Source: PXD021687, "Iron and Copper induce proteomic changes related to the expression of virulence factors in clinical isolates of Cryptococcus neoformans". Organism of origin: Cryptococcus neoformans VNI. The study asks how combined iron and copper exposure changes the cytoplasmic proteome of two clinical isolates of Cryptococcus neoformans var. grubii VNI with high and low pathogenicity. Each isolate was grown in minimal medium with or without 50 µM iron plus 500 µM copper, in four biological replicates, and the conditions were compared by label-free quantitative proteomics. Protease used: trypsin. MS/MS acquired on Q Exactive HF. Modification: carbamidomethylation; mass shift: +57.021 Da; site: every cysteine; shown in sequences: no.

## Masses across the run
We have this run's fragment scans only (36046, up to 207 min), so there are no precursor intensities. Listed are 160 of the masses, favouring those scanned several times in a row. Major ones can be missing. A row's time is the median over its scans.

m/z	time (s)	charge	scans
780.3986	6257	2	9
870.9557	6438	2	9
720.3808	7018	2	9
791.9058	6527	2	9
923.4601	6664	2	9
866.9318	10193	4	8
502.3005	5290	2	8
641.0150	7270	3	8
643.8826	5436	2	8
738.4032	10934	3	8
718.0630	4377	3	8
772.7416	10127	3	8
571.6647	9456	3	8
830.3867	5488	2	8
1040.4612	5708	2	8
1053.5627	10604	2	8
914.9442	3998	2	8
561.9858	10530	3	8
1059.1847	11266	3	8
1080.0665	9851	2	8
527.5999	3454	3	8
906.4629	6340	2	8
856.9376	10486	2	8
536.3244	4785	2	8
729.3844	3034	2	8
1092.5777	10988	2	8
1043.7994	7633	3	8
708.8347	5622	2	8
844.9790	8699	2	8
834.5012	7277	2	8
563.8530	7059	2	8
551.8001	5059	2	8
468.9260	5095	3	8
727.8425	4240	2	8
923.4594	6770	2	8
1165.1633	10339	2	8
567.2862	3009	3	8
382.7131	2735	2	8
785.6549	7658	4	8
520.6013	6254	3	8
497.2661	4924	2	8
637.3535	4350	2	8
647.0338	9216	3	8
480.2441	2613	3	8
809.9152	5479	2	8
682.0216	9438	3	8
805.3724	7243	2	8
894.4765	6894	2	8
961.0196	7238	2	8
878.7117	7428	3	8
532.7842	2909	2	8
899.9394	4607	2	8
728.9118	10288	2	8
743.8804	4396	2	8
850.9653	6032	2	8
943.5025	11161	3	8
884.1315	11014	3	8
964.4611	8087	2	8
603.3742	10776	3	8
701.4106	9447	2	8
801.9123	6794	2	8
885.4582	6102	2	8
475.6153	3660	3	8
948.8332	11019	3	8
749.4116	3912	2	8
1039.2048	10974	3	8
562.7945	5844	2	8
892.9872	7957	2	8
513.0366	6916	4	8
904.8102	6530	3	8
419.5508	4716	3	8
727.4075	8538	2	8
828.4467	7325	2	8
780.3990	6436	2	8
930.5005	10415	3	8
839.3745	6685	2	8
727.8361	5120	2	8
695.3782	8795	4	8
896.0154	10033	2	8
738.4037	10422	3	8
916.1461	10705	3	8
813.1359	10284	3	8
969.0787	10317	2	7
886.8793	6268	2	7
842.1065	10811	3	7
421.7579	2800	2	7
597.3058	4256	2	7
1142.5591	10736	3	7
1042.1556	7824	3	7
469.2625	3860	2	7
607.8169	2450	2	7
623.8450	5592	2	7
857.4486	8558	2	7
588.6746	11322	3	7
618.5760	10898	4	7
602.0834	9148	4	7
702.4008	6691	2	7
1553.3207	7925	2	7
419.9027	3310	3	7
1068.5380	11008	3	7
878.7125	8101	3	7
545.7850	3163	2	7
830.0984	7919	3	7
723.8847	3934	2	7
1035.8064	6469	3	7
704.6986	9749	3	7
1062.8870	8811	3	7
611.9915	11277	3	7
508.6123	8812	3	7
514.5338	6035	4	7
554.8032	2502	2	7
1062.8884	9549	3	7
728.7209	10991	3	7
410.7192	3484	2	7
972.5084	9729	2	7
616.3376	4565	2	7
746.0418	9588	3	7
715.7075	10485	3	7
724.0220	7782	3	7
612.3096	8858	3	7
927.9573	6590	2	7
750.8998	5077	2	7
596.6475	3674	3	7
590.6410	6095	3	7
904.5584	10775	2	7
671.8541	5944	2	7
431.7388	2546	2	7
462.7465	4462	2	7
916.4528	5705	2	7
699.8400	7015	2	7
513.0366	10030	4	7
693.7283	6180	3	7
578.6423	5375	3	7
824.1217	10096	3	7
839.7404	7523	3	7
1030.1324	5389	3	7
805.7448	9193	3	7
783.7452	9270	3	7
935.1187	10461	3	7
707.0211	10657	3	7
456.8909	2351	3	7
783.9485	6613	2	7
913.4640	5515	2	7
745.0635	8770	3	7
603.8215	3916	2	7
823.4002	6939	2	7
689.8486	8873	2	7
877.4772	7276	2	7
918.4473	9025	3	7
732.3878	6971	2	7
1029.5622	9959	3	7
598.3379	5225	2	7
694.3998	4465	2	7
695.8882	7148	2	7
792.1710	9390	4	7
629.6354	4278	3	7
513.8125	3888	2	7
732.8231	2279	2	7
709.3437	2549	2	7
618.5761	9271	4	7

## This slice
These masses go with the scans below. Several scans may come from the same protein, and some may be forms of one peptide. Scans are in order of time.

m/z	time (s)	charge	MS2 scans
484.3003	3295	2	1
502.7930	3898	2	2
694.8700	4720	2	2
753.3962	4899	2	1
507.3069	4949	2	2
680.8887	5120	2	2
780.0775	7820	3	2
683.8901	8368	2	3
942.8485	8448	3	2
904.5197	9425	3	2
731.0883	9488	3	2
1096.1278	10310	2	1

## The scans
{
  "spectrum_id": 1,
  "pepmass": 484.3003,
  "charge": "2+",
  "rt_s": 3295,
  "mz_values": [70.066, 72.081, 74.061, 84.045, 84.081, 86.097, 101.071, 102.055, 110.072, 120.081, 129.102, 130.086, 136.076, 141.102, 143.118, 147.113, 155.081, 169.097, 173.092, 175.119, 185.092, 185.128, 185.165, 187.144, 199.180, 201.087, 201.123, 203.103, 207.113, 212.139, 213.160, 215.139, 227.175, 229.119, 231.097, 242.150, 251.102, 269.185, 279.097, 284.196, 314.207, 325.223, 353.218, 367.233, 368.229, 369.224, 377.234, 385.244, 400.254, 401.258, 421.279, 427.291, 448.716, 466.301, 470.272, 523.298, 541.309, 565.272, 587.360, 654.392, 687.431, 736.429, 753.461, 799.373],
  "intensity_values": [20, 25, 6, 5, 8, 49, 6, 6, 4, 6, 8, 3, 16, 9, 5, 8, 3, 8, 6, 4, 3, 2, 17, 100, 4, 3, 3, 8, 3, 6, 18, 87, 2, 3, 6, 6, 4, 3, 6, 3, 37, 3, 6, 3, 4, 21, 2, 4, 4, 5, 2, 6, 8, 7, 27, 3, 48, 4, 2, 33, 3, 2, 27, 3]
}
Candidate sequences:
1. TIVLATPPR, 0.99
Protein: Histidine biosynthesis trifunctional protein (CNAG_06830, J9VJK6)
Ions assigned:
m/z 187.144: a2
m/z 215.139: b2
m/z 86.097: imm. L/I
m/z 541.309: y5
m/z 314.207: b3
m/z 654.392: y6
m/z 470.272: y4
m/z 753.461: y7
m/z 72.081: imm. V
m/z 369.224: y3
m/z 70.066: imm. P
m/z 213.160: internal-IV
m/z 185.165: internal-IV-CO
m/z 74.061: a1
m/z 173.092: internal-AT
m/z 427.291: b4
m/z 175.119: y1
m/z 368.229: y7-H2O(2+)
m/z 385.244: internal-VLAT
m/z 523.298: y5-H2O
m/z 284.196: internal-VLA
m/z 155.081: internal-AT-H2O
m/z 185.128: internal-LA
m/z 377.234: y7(2+)
m/z 736.429: y7-NH3

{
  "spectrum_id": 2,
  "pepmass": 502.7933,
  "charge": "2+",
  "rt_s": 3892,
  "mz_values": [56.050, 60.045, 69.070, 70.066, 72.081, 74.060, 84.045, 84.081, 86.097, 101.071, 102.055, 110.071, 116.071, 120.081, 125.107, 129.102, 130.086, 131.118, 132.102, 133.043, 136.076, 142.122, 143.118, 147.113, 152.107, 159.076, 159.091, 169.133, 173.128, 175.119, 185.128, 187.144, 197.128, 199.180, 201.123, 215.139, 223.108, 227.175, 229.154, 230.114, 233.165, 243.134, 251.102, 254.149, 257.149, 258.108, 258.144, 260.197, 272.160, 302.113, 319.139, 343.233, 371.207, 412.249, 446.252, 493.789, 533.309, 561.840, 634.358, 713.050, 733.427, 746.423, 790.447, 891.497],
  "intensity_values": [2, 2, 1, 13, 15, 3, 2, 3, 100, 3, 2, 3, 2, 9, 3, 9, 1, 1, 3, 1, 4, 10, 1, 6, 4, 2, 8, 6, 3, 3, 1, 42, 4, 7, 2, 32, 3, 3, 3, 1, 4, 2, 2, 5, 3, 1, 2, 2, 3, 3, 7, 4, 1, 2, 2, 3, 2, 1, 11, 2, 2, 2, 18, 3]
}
Candidate sequences:
1. LTGVTCILK, 0.99
Protein: Histidine biosynthesis trifunctional protein (CNAG_06830, J9VJK6)
Ions assigned:
m/z 86.097: imm. L/I
m/z 187.144: a2
m/z 215.139: b2
m/z 790.447: y7
m/z 72.081: imm. V
m/z 634.358: y5
m/z 129.102: y1-H2O
m/z 199.180: internal-IL-CO
m/z 147.113: y1
m/z 254.149: b3-H2O
m/z 197.128: b2-H2O
m/z 227.175: internal-IL
m/z 74.060: imm. T
m/z 891.497: y8
m/z 84.081: imm. K-NH3
m/z 173.128: internal-VT-CO
m/z 272.160: b3
m/z 493.789: prec-H2O(2+)
m/z 260.197: y2
m/z 201.123: internal-VT
m/z 533.309: y4
m/z 159.076: internal-TG
m/z 446.252: y8(2+)
m/z 733.427: y6
m/z 258.144: internal-TGV
m/z 130.086: y1-NH3
m/z 133.043: imm. C(cam)

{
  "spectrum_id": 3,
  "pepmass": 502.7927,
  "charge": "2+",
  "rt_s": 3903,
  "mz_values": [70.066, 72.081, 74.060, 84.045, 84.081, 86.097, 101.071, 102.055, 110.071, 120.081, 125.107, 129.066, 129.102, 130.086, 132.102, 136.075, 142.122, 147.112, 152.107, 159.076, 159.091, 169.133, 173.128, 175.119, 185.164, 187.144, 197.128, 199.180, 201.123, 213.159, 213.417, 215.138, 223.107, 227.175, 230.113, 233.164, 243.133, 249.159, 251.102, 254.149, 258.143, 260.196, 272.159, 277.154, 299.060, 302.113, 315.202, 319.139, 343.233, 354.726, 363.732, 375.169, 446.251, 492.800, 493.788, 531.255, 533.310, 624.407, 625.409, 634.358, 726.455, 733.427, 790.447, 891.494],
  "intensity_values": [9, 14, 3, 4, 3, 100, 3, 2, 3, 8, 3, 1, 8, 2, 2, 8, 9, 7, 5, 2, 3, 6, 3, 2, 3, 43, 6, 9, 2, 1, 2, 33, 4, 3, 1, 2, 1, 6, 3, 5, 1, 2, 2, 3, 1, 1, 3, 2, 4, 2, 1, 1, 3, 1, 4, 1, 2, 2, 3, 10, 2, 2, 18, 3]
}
Same precursor as scan 2 and at about the same time. Shared peaks include scan 2's y1, y2, y4, y5, y6, y7, y8 and y8(2+).
Candidate sequences:
1. LTGVTCILK, 0.99
Protein: Histidine biosynthesis trifunctional protein (CNAG_06830, J9VJK6)
Ions assigned:
m/z 86.097: imm. L/I
m/z 187.144: a2
m/z 215.138: b2
m/z 790.447: y7
m/z 72.081: imm. V
m/z 634.358: y5
m/z 199.180: internal-IL-CO
m/z 129.102: y1-H2O
m/z 147.112: y1
m/z 197.128: b2-H2O
m/z 254.149: b3-H2O
m/z 493.788: prec-H2O(2+)
m/z 74.060: imm. T
m/z 891.494: y8
m/z 446.251: y8(2+)
m/z 173.128: internal-VT-CO
m/z 227.175: internal-IL
m/z 84.081: imm. K-NH3
m/z 260.196: y2
m/z 533.310: y4
m/z 130.086: y1-NH3
m/z 272.159: b3
m/z 201.123: internal-VT
m/z 159.076: internal-TG
m/z 733.427: y6
m/z 258.143: internal-TGV
m/z 375.169: internal-TCI

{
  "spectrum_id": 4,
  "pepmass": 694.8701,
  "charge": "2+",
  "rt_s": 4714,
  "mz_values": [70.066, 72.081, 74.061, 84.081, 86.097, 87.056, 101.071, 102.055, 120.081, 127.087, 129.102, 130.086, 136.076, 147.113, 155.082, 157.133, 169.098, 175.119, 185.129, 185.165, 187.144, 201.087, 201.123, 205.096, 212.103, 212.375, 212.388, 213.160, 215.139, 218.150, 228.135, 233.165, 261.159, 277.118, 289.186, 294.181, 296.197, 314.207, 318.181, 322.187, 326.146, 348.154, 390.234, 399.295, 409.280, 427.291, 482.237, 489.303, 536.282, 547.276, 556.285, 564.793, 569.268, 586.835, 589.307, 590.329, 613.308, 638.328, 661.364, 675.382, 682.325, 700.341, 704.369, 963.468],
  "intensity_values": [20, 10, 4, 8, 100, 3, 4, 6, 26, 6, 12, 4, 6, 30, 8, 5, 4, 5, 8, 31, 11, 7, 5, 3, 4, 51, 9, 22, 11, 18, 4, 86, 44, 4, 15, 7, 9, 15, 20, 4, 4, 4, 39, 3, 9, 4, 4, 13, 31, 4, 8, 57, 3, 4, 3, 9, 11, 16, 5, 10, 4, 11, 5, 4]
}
Candidate sequences:
1. IFGPGNQWVTAAK, 0.99
Protein: Histidine biosynthesis trifunctional protein (CNAG_06830, J9VJK6)
Ions assigned:
m/z 86.097: imm. L/I
m/z 233.165: a2
m/z 564.793: y11(2+)
m/z 261.159: b2
m/z 390.234: y4
m/z 536.282: y10(2+)
m/z 147.113: y1
m/z 120.081: imm. F
m/z 318.181: b3
m/z 70.066: imm. P
m/z 218.150: y2
m/z 638.328: y12(2+)
m/z 289.186: y3
m/z 489.303: y5
m/z 129.102: y1-H2O
m/z 675.382: y6
m/z 72.081: imm. V
m/z 556.285: y11-NH3(2+)
m/z 155.082: internal-GP
m/z 84.081: imm. K-NH3
m/z 127.087: internal-GP-CO
m/z 201.123: y2-NH3
m/z 101.071: imm. Q
m/z 212.103: internal-GPG
m/z 326.146: internal-GPGN
m/z 130.086: y1-NH3
m/z 74.061: imm. T
m/z 87.056: imm. N
m/z 205.096: internal-FG
m/z 569.268: b6-NH3
Probably mixed in: IVTIMQNPAQFK, charge 2, m/z 695.38; its peaks: b2 213.160, y2 294.181, b3 314.207, b4 427.291, y5 590.329, y6 704.369, y8 963.468

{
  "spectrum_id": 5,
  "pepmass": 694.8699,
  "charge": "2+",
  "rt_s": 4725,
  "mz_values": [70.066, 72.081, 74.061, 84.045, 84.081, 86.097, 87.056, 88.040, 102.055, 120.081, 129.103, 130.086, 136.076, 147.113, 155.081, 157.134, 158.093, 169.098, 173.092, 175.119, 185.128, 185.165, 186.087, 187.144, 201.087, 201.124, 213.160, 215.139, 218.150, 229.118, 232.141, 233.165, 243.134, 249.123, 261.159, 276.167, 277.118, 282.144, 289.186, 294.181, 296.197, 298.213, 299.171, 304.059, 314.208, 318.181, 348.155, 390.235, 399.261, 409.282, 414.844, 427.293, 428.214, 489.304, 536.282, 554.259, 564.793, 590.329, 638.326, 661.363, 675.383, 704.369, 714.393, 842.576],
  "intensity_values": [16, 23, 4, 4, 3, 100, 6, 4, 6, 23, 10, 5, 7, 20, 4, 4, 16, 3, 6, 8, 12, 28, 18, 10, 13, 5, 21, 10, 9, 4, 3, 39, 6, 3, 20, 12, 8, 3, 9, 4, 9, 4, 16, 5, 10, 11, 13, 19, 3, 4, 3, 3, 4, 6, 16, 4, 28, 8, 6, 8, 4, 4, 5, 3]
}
The same precursor as scan 4 and at about the same time. Recurring here: scan 4's y2, y3, y4, y5, y6, y10(2+), y11(2+) and y12(2+).
Candidate sequences:
1. IFGPGNQWVTAAK, 0.99
Protein: Histidine biosynthesis trifunctional protein (CNAG_06830, J9VJK6)
Ions assigned:
m/z 86.097: imm. L/I
m/z 233.165: a2
m/z 564.793: y11(2+)
m/z 72.081: imm. V
m/z 120.081: imm. F
m/z 261.159: b2
m/z 147.113: y1
m/z 390.235: y4
m/z 536.282: y10(2+)
m/z 70.066: imm. P
m/z 318.181: b3
m/z 129.103: y1-H2O
m/z 289.186: y3
m/z 218.150: y2
m/z 638.326: y12(2+)
m/z 489.304: y5
m/z 173.092: internal-TA
m/z 87.056: imm. N
m/z 201.124: y2-NH3
m/z 130.086: y1-NH3
m/z 675.383: y6
m/z 155.081: internal-GP
m/z 84.045: imm. Q-NH3
m/z 74.061: imm. T
m/z 84.081: imm. K-NH3
Probably mixed in: IVTIMQNPAQFK, charge 2, m/z 695.38; its peaks: b2 213.160, y2 294.181, b3 314.208, b4 427.293, y5 590.329, y6 704.369

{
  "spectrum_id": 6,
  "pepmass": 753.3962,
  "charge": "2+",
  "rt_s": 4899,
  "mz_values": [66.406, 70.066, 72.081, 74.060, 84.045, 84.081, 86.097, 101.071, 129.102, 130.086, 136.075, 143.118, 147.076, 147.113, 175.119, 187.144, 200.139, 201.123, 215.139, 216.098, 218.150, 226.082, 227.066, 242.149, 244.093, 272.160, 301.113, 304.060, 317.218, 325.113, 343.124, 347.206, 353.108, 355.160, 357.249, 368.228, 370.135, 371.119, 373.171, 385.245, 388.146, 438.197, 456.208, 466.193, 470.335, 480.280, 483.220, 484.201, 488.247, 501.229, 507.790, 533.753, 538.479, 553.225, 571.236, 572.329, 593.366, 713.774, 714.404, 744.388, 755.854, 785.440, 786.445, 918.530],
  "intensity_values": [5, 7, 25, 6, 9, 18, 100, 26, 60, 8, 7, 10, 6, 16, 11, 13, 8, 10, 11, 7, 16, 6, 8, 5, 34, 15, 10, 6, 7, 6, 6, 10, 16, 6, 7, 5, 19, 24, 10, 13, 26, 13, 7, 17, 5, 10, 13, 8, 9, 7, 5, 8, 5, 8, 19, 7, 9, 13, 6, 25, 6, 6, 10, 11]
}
Candidate sequences:
1. QDGSISPEVLYVAK, 0.99
Protein: Histidine biosynthesis trifunctional protein (CNAG_06830, J9VJK6)
Ions assigned:
m/z 86.097: imm. L/I
m/z 129.102: y1-H2O
m/z 244.093: b2
m/z 101.071: a1
m/z 388.146: b4
m/z 744.388: prec-H2O(2+)
m/z 72.081: imm. V
m/z 371.119: b4-NH3
m/z 370.135: b4-H2O
m/z 571.236: b6-NH3
m/z 84.081: imm. K-NH3
m/z 218.150: y2
m/z 147.113: y1
m/z 483.220: b5-H2O
m/z 918.530: y8
m/z 301.113: b3
m/z 480.280: y4
m/z 201.123: y2-NH3
m/z 373.171: internal-DGSI
m/z 593.366: y5
m/z 84.045: imm. E-H2O
m/z 200.139: y2-H2O
m/z 130.086: y1-NH3
m/z 227.066: b2-NH3
m/z 484.201: b5-NH3
m/z 70.066: imm. P
m/z 216.098: a2
m/z 317.218: y3
m/z 136.075: imm. Y
m/z 501.229: b5
m/z 226.082: b2-H2O

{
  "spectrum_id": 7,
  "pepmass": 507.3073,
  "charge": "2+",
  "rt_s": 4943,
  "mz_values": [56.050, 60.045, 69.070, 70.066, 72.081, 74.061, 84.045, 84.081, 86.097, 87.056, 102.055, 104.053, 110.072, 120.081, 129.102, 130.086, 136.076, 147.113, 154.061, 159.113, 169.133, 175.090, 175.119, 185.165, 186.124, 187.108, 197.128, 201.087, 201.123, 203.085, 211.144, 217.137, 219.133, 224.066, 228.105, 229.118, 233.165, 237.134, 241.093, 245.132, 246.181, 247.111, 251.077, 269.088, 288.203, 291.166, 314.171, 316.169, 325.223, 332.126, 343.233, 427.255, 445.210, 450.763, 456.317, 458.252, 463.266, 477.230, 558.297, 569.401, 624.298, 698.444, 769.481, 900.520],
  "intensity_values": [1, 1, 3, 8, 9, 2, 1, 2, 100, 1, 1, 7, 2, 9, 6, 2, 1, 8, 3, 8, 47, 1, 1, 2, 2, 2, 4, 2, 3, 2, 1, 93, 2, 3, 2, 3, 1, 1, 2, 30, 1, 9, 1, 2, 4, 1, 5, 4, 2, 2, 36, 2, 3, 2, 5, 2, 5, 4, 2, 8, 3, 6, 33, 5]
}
Candidate sequences: not identified

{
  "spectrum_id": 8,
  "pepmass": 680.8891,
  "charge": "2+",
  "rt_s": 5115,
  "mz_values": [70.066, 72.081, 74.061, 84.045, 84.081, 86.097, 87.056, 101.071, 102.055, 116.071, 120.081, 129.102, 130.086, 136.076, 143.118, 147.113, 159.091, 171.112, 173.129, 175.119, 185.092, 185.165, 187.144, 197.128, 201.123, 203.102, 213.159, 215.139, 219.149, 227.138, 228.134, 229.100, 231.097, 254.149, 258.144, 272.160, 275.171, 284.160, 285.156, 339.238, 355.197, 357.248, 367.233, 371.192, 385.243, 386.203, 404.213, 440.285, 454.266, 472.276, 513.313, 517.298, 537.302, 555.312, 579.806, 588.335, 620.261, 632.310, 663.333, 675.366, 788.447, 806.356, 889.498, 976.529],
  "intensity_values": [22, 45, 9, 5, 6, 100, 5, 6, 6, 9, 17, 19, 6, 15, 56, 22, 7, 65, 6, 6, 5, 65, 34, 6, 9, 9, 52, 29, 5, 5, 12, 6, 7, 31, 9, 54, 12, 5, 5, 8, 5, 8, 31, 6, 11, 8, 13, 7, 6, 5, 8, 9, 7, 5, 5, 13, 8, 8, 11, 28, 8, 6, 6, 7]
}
Candidate sequences:
1. AVTLSTLSALEQK, 0.99
Protein: Histidine biosynthesis trifunctional protein (CNAG_06830, J9VJK6)
Ions assigned:
m/z 86.097: imm. L/I
m/z 171.112: b2
m/z 143.118: a2
m/z 272.160: b3
m/z 72.081: imm. V
m/z 187.144: internal-TL-CO
m/z 367.233: b4-H2O
m/z 254.149: b3-H2O
m/z 215.139: internal-TL
m/z 675.366: y6
m/z 147.113: y1
m/z 129.102: y1-H2O
m/z 588.335: y5
m/z 404.213: y3
m/z 275.171: y2
m/z 385.243: b4
m/z 201.123: internal-VT
m/z 74.061: imm. T
m/z 258.144: y2-NH3
m/z 517.298: y4
m/z 386.203: y3-H2O
m/z 357.248: a4
m/z 788.447: y7
m/z 976.529: y9
m/z 197.128: internal-TL-H2O
m/z 173.129: internal-VT-CO
m/z 130.086: y1-NH3
m/z 102.055: imm. E
m/z 101.071: imm. Q
m/z 454.266: b5-H2O
m/z 371.192: internal-LEQ
m/z 84.081: imm. K-NH3
m/z 889.498: y8
m/z 472.276: b5
m/z 84.045: imm. E-H2O
m/z 555.312: b6-H2O

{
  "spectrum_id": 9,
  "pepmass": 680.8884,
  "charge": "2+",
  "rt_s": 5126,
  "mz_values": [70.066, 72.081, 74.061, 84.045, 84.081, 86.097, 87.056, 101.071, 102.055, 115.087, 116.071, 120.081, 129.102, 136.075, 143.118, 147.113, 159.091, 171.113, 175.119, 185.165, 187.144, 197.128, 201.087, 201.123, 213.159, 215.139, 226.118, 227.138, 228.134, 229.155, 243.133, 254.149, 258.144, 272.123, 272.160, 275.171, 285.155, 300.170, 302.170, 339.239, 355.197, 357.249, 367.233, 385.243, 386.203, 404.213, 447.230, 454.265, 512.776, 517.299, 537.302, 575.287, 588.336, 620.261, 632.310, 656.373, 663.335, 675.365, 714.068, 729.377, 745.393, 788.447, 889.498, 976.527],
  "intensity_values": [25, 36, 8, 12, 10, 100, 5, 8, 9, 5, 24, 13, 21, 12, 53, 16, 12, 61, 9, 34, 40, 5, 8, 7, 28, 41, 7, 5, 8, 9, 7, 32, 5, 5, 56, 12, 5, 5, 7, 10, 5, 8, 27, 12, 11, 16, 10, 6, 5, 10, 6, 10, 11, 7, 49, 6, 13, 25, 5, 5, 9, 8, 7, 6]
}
The same precursor as scan 8 and at about the same time. Recurring here: that scan's y2, y3, y4, y5, y6, y7, y8 and y9.
Candidate sequences:
1. AVTLSTLSALEQK, 0.99
Protein: Histidine biosynthesis trifunctional protein (CNAG_06830, J9VJK6)
Ions assigned:
m/z 86.097: imm. L/I
m/z 171.113: b2
m/z 272.160: b3
m/z 143.118: a2
m/z 215.139: internal-TL
m/z 187.144: internal-TL-CO
m/z 72.081: imm. V
m/z 254.149: b3-H2O
m/z 367.233: b4-H2O
m/z 675.365: y6
m/z 129.102: y1-H2O
m/z 147.113: y1
m/z 404.213: y3
m/z 275.171: y2
m/z 84.045: imm. E-H2O
m/z 385.243: b4
m/z 386.203: y3-H2O
m/z 588.336: y5
m/z 84.081: imm. K-NH3
m/z 517.299: y4
m/z 102.055: imm. E
m/z 74.061: imm. T
m/z 788.447: y7
m/z 357.249: a4
m/z 101.071: imm. Q
m/z 889.498: y8
m/z 201.123: internal-VT
m/z 302.170: internal-TLS
m/z 243.133: internal-LE
m/z 454.265: b5-H2O
m/z 976.527: y9
m/z 258.144: y2-NH3
m/z 197.128: internal-TL-H2O

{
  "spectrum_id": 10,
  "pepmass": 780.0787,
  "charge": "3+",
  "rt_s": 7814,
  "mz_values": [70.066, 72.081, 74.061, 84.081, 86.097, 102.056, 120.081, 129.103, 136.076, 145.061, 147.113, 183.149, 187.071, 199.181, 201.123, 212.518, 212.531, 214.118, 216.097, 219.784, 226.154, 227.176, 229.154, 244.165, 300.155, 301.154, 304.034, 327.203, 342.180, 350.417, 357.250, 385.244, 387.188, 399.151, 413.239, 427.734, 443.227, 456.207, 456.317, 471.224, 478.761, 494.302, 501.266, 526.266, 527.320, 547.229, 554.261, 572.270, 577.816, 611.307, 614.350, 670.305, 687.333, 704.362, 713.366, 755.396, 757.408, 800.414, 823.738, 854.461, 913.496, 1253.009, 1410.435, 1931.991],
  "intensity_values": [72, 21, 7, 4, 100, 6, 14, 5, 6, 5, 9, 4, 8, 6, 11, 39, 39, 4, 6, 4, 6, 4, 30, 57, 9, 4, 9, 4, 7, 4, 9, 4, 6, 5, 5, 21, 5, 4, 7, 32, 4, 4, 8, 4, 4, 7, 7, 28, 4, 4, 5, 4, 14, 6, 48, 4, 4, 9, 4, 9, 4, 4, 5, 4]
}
Candidate sequences:
1. ADLSSNVLLPPFETPGEDVLPK, 0.99
Protein: Histidine biosynthesis trifunctional protein (CNAG_06830, J9VJK6)
Ions assigned:
m/z 86.097: imm. L/I
m/z 70.066: imm. P
m/z 244.165: y2
m/z 713.366: y13(2+)
m/z 471.224: internal-PPFE
m/z 572.270: internal-PPFET
m/z 72.081: imm. V
m/z 427.734: y8(2+)
m/z 687.333: b7
m/z 120.081: imm. F
m/z 201.123: internal-LS
m/z 300.155: b3
m/z 800.414: b8
m/z 854.461: y8
m/z 357.250: y3
m/z 147.113: y1
m/z 187.071: b2
m/z 342.180: y6-NH3(2+)
m/z 456.317: y4
m/z 74.061: y1(2+)
m/z 387.188: b4
m/z 199.181: internal-LL-CO
m/z 704.362: y13-H2O(2+)
m/z 102.056: imm. E
m/z 226.154: y2-H2O
m/z 129.103: y1-H2O
m/z 399.151: internal-PGED
m/z 227.176: internal-LL
m/z 611.307: internal-PGEDVL
m/z 456.207: b5-H2O
m/z 757.408: y7
m/z 913.496: b9
m/z 214.118: internal-NV
m/z 327.203: internal-NVL
m/z 670.305: b7-NH3
m/z 84.081: imm. K-NH3

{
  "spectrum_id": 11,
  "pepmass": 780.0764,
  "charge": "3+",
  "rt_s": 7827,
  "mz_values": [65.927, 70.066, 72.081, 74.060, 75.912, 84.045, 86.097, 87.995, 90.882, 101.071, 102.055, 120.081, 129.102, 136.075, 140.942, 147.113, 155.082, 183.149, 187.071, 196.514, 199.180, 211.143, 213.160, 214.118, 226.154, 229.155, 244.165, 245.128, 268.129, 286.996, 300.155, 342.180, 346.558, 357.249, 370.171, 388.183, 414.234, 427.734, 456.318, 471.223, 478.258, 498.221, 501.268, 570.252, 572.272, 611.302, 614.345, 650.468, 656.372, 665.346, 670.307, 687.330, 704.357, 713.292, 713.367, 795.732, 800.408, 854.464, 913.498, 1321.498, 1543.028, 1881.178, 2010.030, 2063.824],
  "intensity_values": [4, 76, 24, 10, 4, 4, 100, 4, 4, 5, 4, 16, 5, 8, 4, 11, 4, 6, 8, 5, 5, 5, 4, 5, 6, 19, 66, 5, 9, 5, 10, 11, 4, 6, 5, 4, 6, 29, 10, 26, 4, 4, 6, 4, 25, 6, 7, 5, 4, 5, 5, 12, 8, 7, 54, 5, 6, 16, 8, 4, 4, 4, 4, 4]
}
Same precursor as scan 10 and at about the same time. Recurring here: that scan's y1, y1(2+), y2, y3, y4, y8, y8(2+) and y13(2+).
Candidate sequences:
1. ADLSSNVLLPPFETPGEDVLPK, 0.99
Protein: Histidine biosynthesis trifunctional protein (CNAG_06830, J9VJK6)
Ions assigned:
m/z 86.097: imm. L/I
m/z 70.066: imm. P
m/z 244.165: y2
m/z 713.367: y13(2+)
m/z 427.734: y8(2+)
m/z 471.223: internal-PPFE
m/z 572.272: internal-PPFET
m/z 72.081: imm. V
m/z 120.081: imm. F
m/z 854.464: y8
m/z 687.330: b7
m/z 342.180: y6-NH3(2+)
m/z 147.113: y1
m/z 74.060: y1(2+)
m/z 456.318: y4
m/z 300.155: b3
m/z 704.357: y13-H2O(2+)
m/z 187.071: b2
m/z 913.498: b9
m/z 357.249: y3
m/z 414.234: internal-SNVL
m/z 800.408: b8
m/z 183.149: internal-LP-CO
m/z 226.154: y2-H2O
m/z 611.302: internal-PGEDVL
m/z 129.102: y1-H2O
m/z 245.128: internal-PF
m/z 211.143: internal-LP
m/z 670.307: b7-NH3
m/z 214.118: internal-NV
m/z 498.221: internal-PGEDV
m/z 213.160: internal-VL
m/z 388.183: internal-SSNV
m/z 102.055: imm. E
m/z 570.252: b6-H2O
m/z 84.045: imm. E-H2O
m/z 478.258: y9(2+)
m/z 155.082: internal-PG

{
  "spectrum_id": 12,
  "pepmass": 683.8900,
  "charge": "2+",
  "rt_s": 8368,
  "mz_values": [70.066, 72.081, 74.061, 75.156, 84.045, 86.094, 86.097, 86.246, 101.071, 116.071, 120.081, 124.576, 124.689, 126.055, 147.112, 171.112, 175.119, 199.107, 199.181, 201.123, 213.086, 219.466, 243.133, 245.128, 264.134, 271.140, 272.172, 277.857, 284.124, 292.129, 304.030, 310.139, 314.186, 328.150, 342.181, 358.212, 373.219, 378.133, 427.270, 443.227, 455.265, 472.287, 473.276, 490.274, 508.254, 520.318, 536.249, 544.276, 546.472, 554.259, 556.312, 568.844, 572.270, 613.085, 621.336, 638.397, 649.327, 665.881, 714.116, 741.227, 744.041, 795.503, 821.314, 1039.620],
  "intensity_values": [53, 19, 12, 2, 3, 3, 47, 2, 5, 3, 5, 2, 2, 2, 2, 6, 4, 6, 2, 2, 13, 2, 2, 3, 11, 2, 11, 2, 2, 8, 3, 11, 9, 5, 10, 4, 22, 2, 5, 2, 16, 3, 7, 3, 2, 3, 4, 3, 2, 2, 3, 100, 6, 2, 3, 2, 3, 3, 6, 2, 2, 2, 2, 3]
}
Candidate sequences:
1. (+42.01)-STPPFLPLVTPR, 0.99
Protein: Histidine biosynthesis trifunctional protein (CNAG_06830, J9VJK6)
Ions assigned:
m/z 568.844: y10(2+)
m/z 70.066: imm. P
m/z 86.097: imm. L/I
m/z 373.219: y3
m/z 72.081: imm. V
m/z 455.265: y4-NH3
m/z 213.086: b2-H2O
m/z 74.061: imm. T
m/z 272.172: y2
m/z 310.139: b3-H2O
m/z 342.181: internal-PPF
m/z 171.112: internal-TP-CO
m/z 572.270: b5
m/z 199.107: internal-TP
m/z 120.081: imm. F
m/z 328.150: b3
m/z 358.212: internal-PFL
m/z 175.119: y1
m/z 520.318: y9(2+)
m/z 472.287: y4
m/z 1039.620: y9
m/z 544.276: a5
m/z 245.128: internal-PF
m/z 795.503: y7
m/z 201.123: internal-VT
m/z 443.227: internal-TPPF
m/z 554.259: b5-H2O

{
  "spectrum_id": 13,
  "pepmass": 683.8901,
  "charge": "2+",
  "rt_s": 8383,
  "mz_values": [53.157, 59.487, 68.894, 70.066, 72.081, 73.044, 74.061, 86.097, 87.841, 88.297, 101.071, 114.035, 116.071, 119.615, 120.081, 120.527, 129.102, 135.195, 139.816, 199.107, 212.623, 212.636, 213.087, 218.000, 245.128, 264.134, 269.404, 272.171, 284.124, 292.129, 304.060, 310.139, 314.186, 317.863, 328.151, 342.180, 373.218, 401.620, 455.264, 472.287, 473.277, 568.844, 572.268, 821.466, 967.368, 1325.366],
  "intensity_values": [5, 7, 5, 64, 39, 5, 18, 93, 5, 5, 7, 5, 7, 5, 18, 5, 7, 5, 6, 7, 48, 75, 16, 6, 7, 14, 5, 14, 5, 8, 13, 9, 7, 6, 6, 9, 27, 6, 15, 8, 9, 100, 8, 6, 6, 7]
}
The same precursor as scan 12 and at about the same time. Shared peaks include scan 12's b3, b5, y2, y3, y4 and y10(2+).
Candidate sequences:
1. (+42.01)-STPPFLPLVTPR, 0.99
Protein: Histidine biosynthesis trifunctional protein (CNAG_06830, J9VJK6)
Ions assigned:
m/z 568.844: y10(2+)
m/z 86.097: imm. L/I
m/z 70.066: imm. P
m/z 72.081: imm. V
m/z 373.218: y3
m/z 74.061: imm. T
m/z 120.081: imm. F
m/z 213.087: b2-H2O
m/z 455.264: y4-NH3
m/z 272.171: y2
m/z 310.139: b3-H2O
m/z 342.180: internal-PPF
m/z 572.268: b5
m/z 472.287: y4
m/z 199.107: internal-TP
m/z 245.128: internal-PF
m/z 328.151: b3

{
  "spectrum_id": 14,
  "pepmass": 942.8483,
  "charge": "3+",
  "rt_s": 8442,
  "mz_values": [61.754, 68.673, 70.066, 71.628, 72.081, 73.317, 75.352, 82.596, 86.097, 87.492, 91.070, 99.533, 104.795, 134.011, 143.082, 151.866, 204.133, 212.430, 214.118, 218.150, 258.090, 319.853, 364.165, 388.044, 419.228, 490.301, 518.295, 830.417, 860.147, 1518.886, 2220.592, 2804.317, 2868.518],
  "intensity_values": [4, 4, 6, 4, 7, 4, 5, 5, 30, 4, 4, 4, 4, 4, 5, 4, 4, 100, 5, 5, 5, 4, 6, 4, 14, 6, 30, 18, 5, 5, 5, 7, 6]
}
Candidate sequences:
1. VGVYVPGGTAILPSTAIMLGVPAQVAGCK, 0.60
Protein: Histidine biosynthesis trifunctional protein (CNAG_06830, J9VJK6), if the peptide is right
Ions assigned:
m/z 518.295: b5
m/z 86.097: imm. L/I
m/z 830.417: y8
m/z 419.228: b4
m/z 72.081: imm. V
m/z 490.301: a5
m/z 70.066: imm. P
m/z 364.165: y3

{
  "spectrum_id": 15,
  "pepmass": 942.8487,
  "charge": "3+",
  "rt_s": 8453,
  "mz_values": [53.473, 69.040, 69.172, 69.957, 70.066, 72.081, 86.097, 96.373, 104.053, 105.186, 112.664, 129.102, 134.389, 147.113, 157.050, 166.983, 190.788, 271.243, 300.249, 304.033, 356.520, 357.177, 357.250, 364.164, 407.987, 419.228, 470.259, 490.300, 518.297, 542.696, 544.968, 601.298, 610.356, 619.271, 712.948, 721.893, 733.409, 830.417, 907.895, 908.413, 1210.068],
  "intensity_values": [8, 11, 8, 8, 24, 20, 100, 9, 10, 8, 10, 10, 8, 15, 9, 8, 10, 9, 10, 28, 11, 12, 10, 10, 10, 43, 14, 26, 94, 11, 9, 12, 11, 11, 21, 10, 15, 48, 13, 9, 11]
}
Candidate sequences:
1. VGVYVPGGTAILPSTAIMLGVPAQVAGCK, 0.60
Protein: Histidine biosynthesis trifunctional protein (CNAG_06830, J9VJK6), if the peptide is right
Ions assigned:
m/z 86.097: imm. L/I
m/z 518.297: b5
m/z 830.417: y8
m/z 419.228: b4
m/z 490.300: a5
m/z 70.066: imm. P
m/z 72.081: imm. V
m/z 147.113: y1
m/z 470.259: internal-PSTAI
m/z 357.177: internal-PSTA
m/z 601.298: internal-PSTAIM
m/z 104.053: imm. M
m/z 364.164: y3
m/z 129.102: a2

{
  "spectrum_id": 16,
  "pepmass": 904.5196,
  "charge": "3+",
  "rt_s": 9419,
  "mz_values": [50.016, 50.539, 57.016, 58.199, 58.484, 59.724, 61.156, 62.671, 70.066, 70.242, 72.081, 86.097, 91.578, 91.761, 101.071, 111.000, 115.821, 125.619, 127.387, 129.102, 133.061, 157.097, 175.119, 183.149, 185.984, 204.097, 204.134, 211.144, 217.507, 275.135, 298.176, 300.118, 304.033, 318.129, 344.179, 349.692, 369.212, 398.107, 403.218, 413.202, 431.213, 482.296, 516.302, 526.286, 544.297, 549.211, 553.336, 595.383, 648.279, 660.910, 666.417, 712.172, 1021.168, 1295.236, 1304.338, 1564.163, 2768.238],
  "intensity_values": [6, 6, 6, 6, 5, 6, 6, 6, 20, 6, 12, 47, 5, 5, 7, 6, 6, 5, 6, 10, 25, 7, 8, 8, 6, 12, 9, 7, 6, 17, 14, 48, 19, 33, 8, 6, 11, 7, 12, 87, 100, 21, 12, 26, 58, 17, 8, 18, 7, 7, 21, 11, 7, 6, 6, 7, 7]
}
Candidate sequences:
1. DTTLLPSLALIAPVLVPSDHLEQIR, 0.60
Protein: Histidine biosynthesis trifunctional protein (CNAG_06830, J9VJK6), if the peptide is right
Ions assigned:
m/z 431.213: b4
m/z 413.202: b4-H2O
m/z 544.297: b5
m/z 300.118: b3-H2O
m/z 86.097: imm. L/I
m/z 318.129: b3
m/z 526.286: b5-H2O
m/z 482.296: internal-PSLAL
m/z 70.066: imm. P
m/z 595.383: internal-PSLALI
m/z 298.176: internal-LPS
m/z 516.302: a5
m/z 403.218: a4
m/z 72.081: imm. V
m/z 369.212: internal-PSLA
m/z 175.119: y1
m/z 183.149: internal-LP-CO
m/z 101.071: imm. Q
m/z 211.144: internal-LP

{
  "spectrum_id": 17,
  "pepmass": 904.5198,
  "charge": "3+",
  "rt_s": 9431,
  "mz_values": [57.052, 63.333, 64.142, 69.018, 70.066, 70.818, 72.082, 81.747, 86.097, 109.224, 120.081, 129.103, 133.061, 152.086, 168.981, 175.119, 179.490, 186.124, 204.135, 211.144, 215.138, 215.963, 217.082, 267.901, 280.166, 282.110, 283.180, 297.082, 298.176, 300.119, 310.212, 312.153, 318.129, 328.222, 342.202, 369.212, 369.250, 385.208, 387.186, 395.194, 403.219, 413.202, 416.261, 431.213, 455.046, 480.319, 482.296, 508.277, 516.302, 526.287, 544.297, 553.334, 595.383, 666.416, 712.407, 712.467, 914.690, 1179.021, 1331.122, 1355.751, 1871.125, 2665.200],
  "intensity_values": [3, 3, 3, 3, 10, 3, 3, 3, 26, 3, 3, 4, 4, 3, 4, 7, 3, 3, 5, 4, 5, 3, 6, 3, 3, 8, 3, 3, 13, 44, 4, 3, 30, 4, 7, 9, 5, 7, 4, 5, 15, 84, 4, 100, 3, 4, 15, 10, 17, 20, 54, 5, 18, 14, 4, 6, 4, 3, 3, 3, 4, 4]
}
Candidate sequences:
1. DTTLLPSLALIAPVLVPSDHLEQIR, 0.90
Protein: Histidine biosynthesis trifunctional protein (CNAG_06830, J9VJK6)
Ions assigned:
m/z 431.213: b4
m/z 413.202: b4-H2O
m/z 544.297: b5
m/z 300.119: b3-H2O
m/z 318.129: b3
m/z 86.097: imm. L/I
m/z 526.287: b5-H2O
m/z 595.383: internal-PSLALI
m/z 516.302: a5
m/z 482.296: internal-PSLAL
m/z 403.219: a4
m/z 298.176: internal-LPS
m/z 70.066: imm. P
m/z 369.212: internal-PSLA
m/z 175.119: y1
m/z 217.082: b2
m/z 369.250: internal-ALIA
m/z 215.138: internal-TL
m/z 211.144: internal-LP
m/z 328.222: internal-TLL
m/z 416.261: y3
m/z 310.212: internal-PVL
m/z 280.166: internal-LPS-H2O
m/z 72.082: imm. V

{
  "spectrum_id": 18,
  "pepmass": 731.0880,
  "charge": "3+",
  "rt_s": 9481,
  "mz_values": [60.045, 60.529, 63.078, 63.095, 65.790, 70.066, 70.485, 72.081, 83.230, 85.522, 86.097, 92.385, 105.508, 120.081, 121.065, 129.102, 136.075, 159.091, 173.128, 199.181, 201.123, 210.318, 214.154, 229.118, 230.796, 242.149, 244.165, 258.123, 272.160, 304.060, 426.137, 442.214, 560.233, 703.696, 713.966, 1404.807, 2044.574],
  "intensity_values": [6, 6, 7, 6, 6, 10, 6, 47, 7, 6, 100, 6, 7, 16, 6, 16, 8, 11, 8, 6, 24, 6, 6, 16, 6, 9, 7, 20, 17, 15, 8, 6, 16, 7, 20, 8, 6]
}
Candidate sequences:
1. SLALPGVDVFLQLPEVQPLR, 0.60
Protein: Histidine biosynthesis trifunctional protein (CNAG_06830, J9VJK6), if the peptide is right
Ions assigned:
m/z 86.097: imm. L/I
m/z 72.081: imm. V
m/z 201.123: b2
m/z 272.160: b3
m/z 229.118: internal-EV
m/z 120.081: imm. F
m/z 70.066: imm. P
m/z 242.149: internal-LQ
m/z 173.128: a2
m/z 244.165: a3
m/z 60.045: a1
m/z 214.154: internal-LQ-CO

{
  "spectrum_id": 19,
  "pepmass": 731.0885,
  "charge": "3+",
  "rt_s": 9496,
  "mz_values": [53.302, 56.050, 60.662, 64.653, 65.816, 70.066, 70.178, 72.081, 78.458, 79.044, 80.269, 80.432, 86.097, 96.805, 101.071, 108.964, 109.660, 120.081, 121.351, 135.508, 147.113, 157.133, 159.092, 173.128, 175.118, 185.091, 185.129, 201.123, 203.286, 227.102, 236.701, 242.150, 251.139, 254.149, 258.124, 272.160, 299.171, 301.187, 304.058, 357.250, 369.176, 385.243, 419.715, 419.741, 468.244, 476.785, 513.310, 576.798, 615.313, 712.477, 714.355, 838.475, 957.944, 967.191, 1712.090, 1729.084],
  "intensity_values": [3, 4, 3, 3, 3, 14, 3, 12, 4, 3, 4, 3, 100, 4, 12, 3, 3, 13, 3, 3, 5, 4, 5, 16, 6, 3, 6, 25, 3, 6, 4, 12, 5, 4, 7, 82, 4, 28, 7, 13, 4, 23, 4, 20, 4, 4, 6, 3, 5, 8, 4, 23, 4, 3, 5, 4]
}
Candidate sequences:
1. SLALPGVDVFLQLPEVQPLR, 0.90
Protein: Histidine biosynthesis trifunctional protein (CNAG_06830, J9VJK6)
Ions assigned:
m/z 86.097: imm. L/I
m/z 272.160: b3
m/z 201.123: b2
m/z 385.243: b4
m/z 838.475: y7
m/z 419.741: y7(2+)
m/z 173.128: a2
m/z 70.066: imm. P
m/z 120.081: imm. F
m/z 357.250: a4
m/z 72.081: imm. V
m/z 242.150: internal-LQ
m/z 101.071: imm. Q
m/z 185.129: internal-LA
m/z 227.102: internal-PE
m/z 175.118: y1
m/z 513.310: y4
m/z 615.313: internal-PGVDVF
m/z 369.176: internal-PGVD
m/z 468.244: internal-QLPE
m/z 254.149: b3-H2O
m/z 157.133: internal-LA-CO

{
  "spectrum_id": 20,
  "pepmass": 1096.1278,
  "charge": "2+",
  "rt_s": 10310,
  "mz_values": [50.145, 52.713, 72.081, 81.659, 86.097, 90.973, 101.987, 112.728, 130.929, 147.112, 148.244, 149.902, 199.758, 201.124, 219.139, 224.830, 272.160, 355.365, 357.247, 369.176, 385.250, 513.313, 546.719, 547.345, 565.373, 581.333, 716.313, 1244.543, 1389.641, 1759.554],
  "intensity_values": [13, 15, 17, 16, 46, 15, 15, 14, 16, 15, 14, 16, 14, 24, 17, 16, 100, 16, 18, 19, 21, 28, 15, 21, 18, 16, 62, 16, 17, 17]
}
The same neutral mass as scan 19, at another charge, but 14 min later. Shared peaks include that scan's b2, b3, b4 and y4.
Candidate sequences:
1. SLALPGVDVFLQLPEVQPLR, 0.60
Protein: Histidine biosynthesis trifunctional protein (CNAG_06830, J9VJK6), if the peptide is right
Ions assigned:
m/z 272.160: b3
m/z 86.097: imm. L/I
m/z 513.313: y4
m/z 201.124: b2
m/z 385.250: b4
m/z 369.176: internal-PGVD
m/z 357.247: a4
m/z 72.081: imm. V

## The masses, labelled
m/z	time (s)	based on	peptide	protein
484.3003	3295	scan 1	TIVLATPPR	Histidine biosynthesis trifunctional protein (J9VJK6)
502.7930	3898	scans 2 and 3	LTGVTCILK	Histidine biosynthesis trifunctional protein (J9VJK6)
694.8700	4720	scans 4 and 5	IFGPGNQWVTAAK	Histidine biosynthesis trifunctional protein (J9VJK6)
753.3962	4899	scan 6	QDGSISPEVLYVAK	Histidine biosynthesis trifunctional protein (J9VJK6)
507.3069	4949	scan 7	unknown	-
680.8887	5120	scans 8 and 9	AVTLSTLSALEQK	Histidine biosynthesis trifunctional protein (J9VJK6)
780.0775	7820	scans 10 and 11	ADLSSNVLLPPFETPGEDVLPK	Histidine biosynthesis trifunctional protein (J9VJK6)
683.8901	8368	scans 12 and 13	(+42.01)-STPPFLPLVTPR	Histidine biosynthesis trifunctional protein (J9VJK6)
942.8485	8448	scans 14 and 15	VGVYVPGGTAILPSTAIMLGVPAQVAGCK (uncertain)	Histidine biosynthesis trifunctional protein (J9VJK6), if the peptide is right
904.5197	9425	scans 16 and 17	DTTLLPSLALIAPVLVPSDHLEQIR	Histidine biosynthesis trifunctional protein (J9VJK6)
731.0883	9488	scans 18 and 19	SLALPGVDVFLQLPEVQPLR	Histidine biosynthesis trifunctional protein (J9VJK6)
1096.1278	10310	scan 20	SLALPGVDVFLQLPEVQPLR (uncertain)	Histidine biosynthesis trifunctional protein (J9VJK6), if the peptide is right

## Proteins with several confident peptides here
- Scans 1, 2, 3, 4, 5, 6, 8, 9, 10, 11, 12, 13, 17 and 19: 9 peptides of Histidine biosynthesis trifunctional protein (CNAG_06830, J9VJK6). These scans cover residues 2-38, 121-140, 418-430, 472-493, 568-599 and 622-634 of its 852 residues. Scans 14, 15, 16, 18 and 20 may belong here too.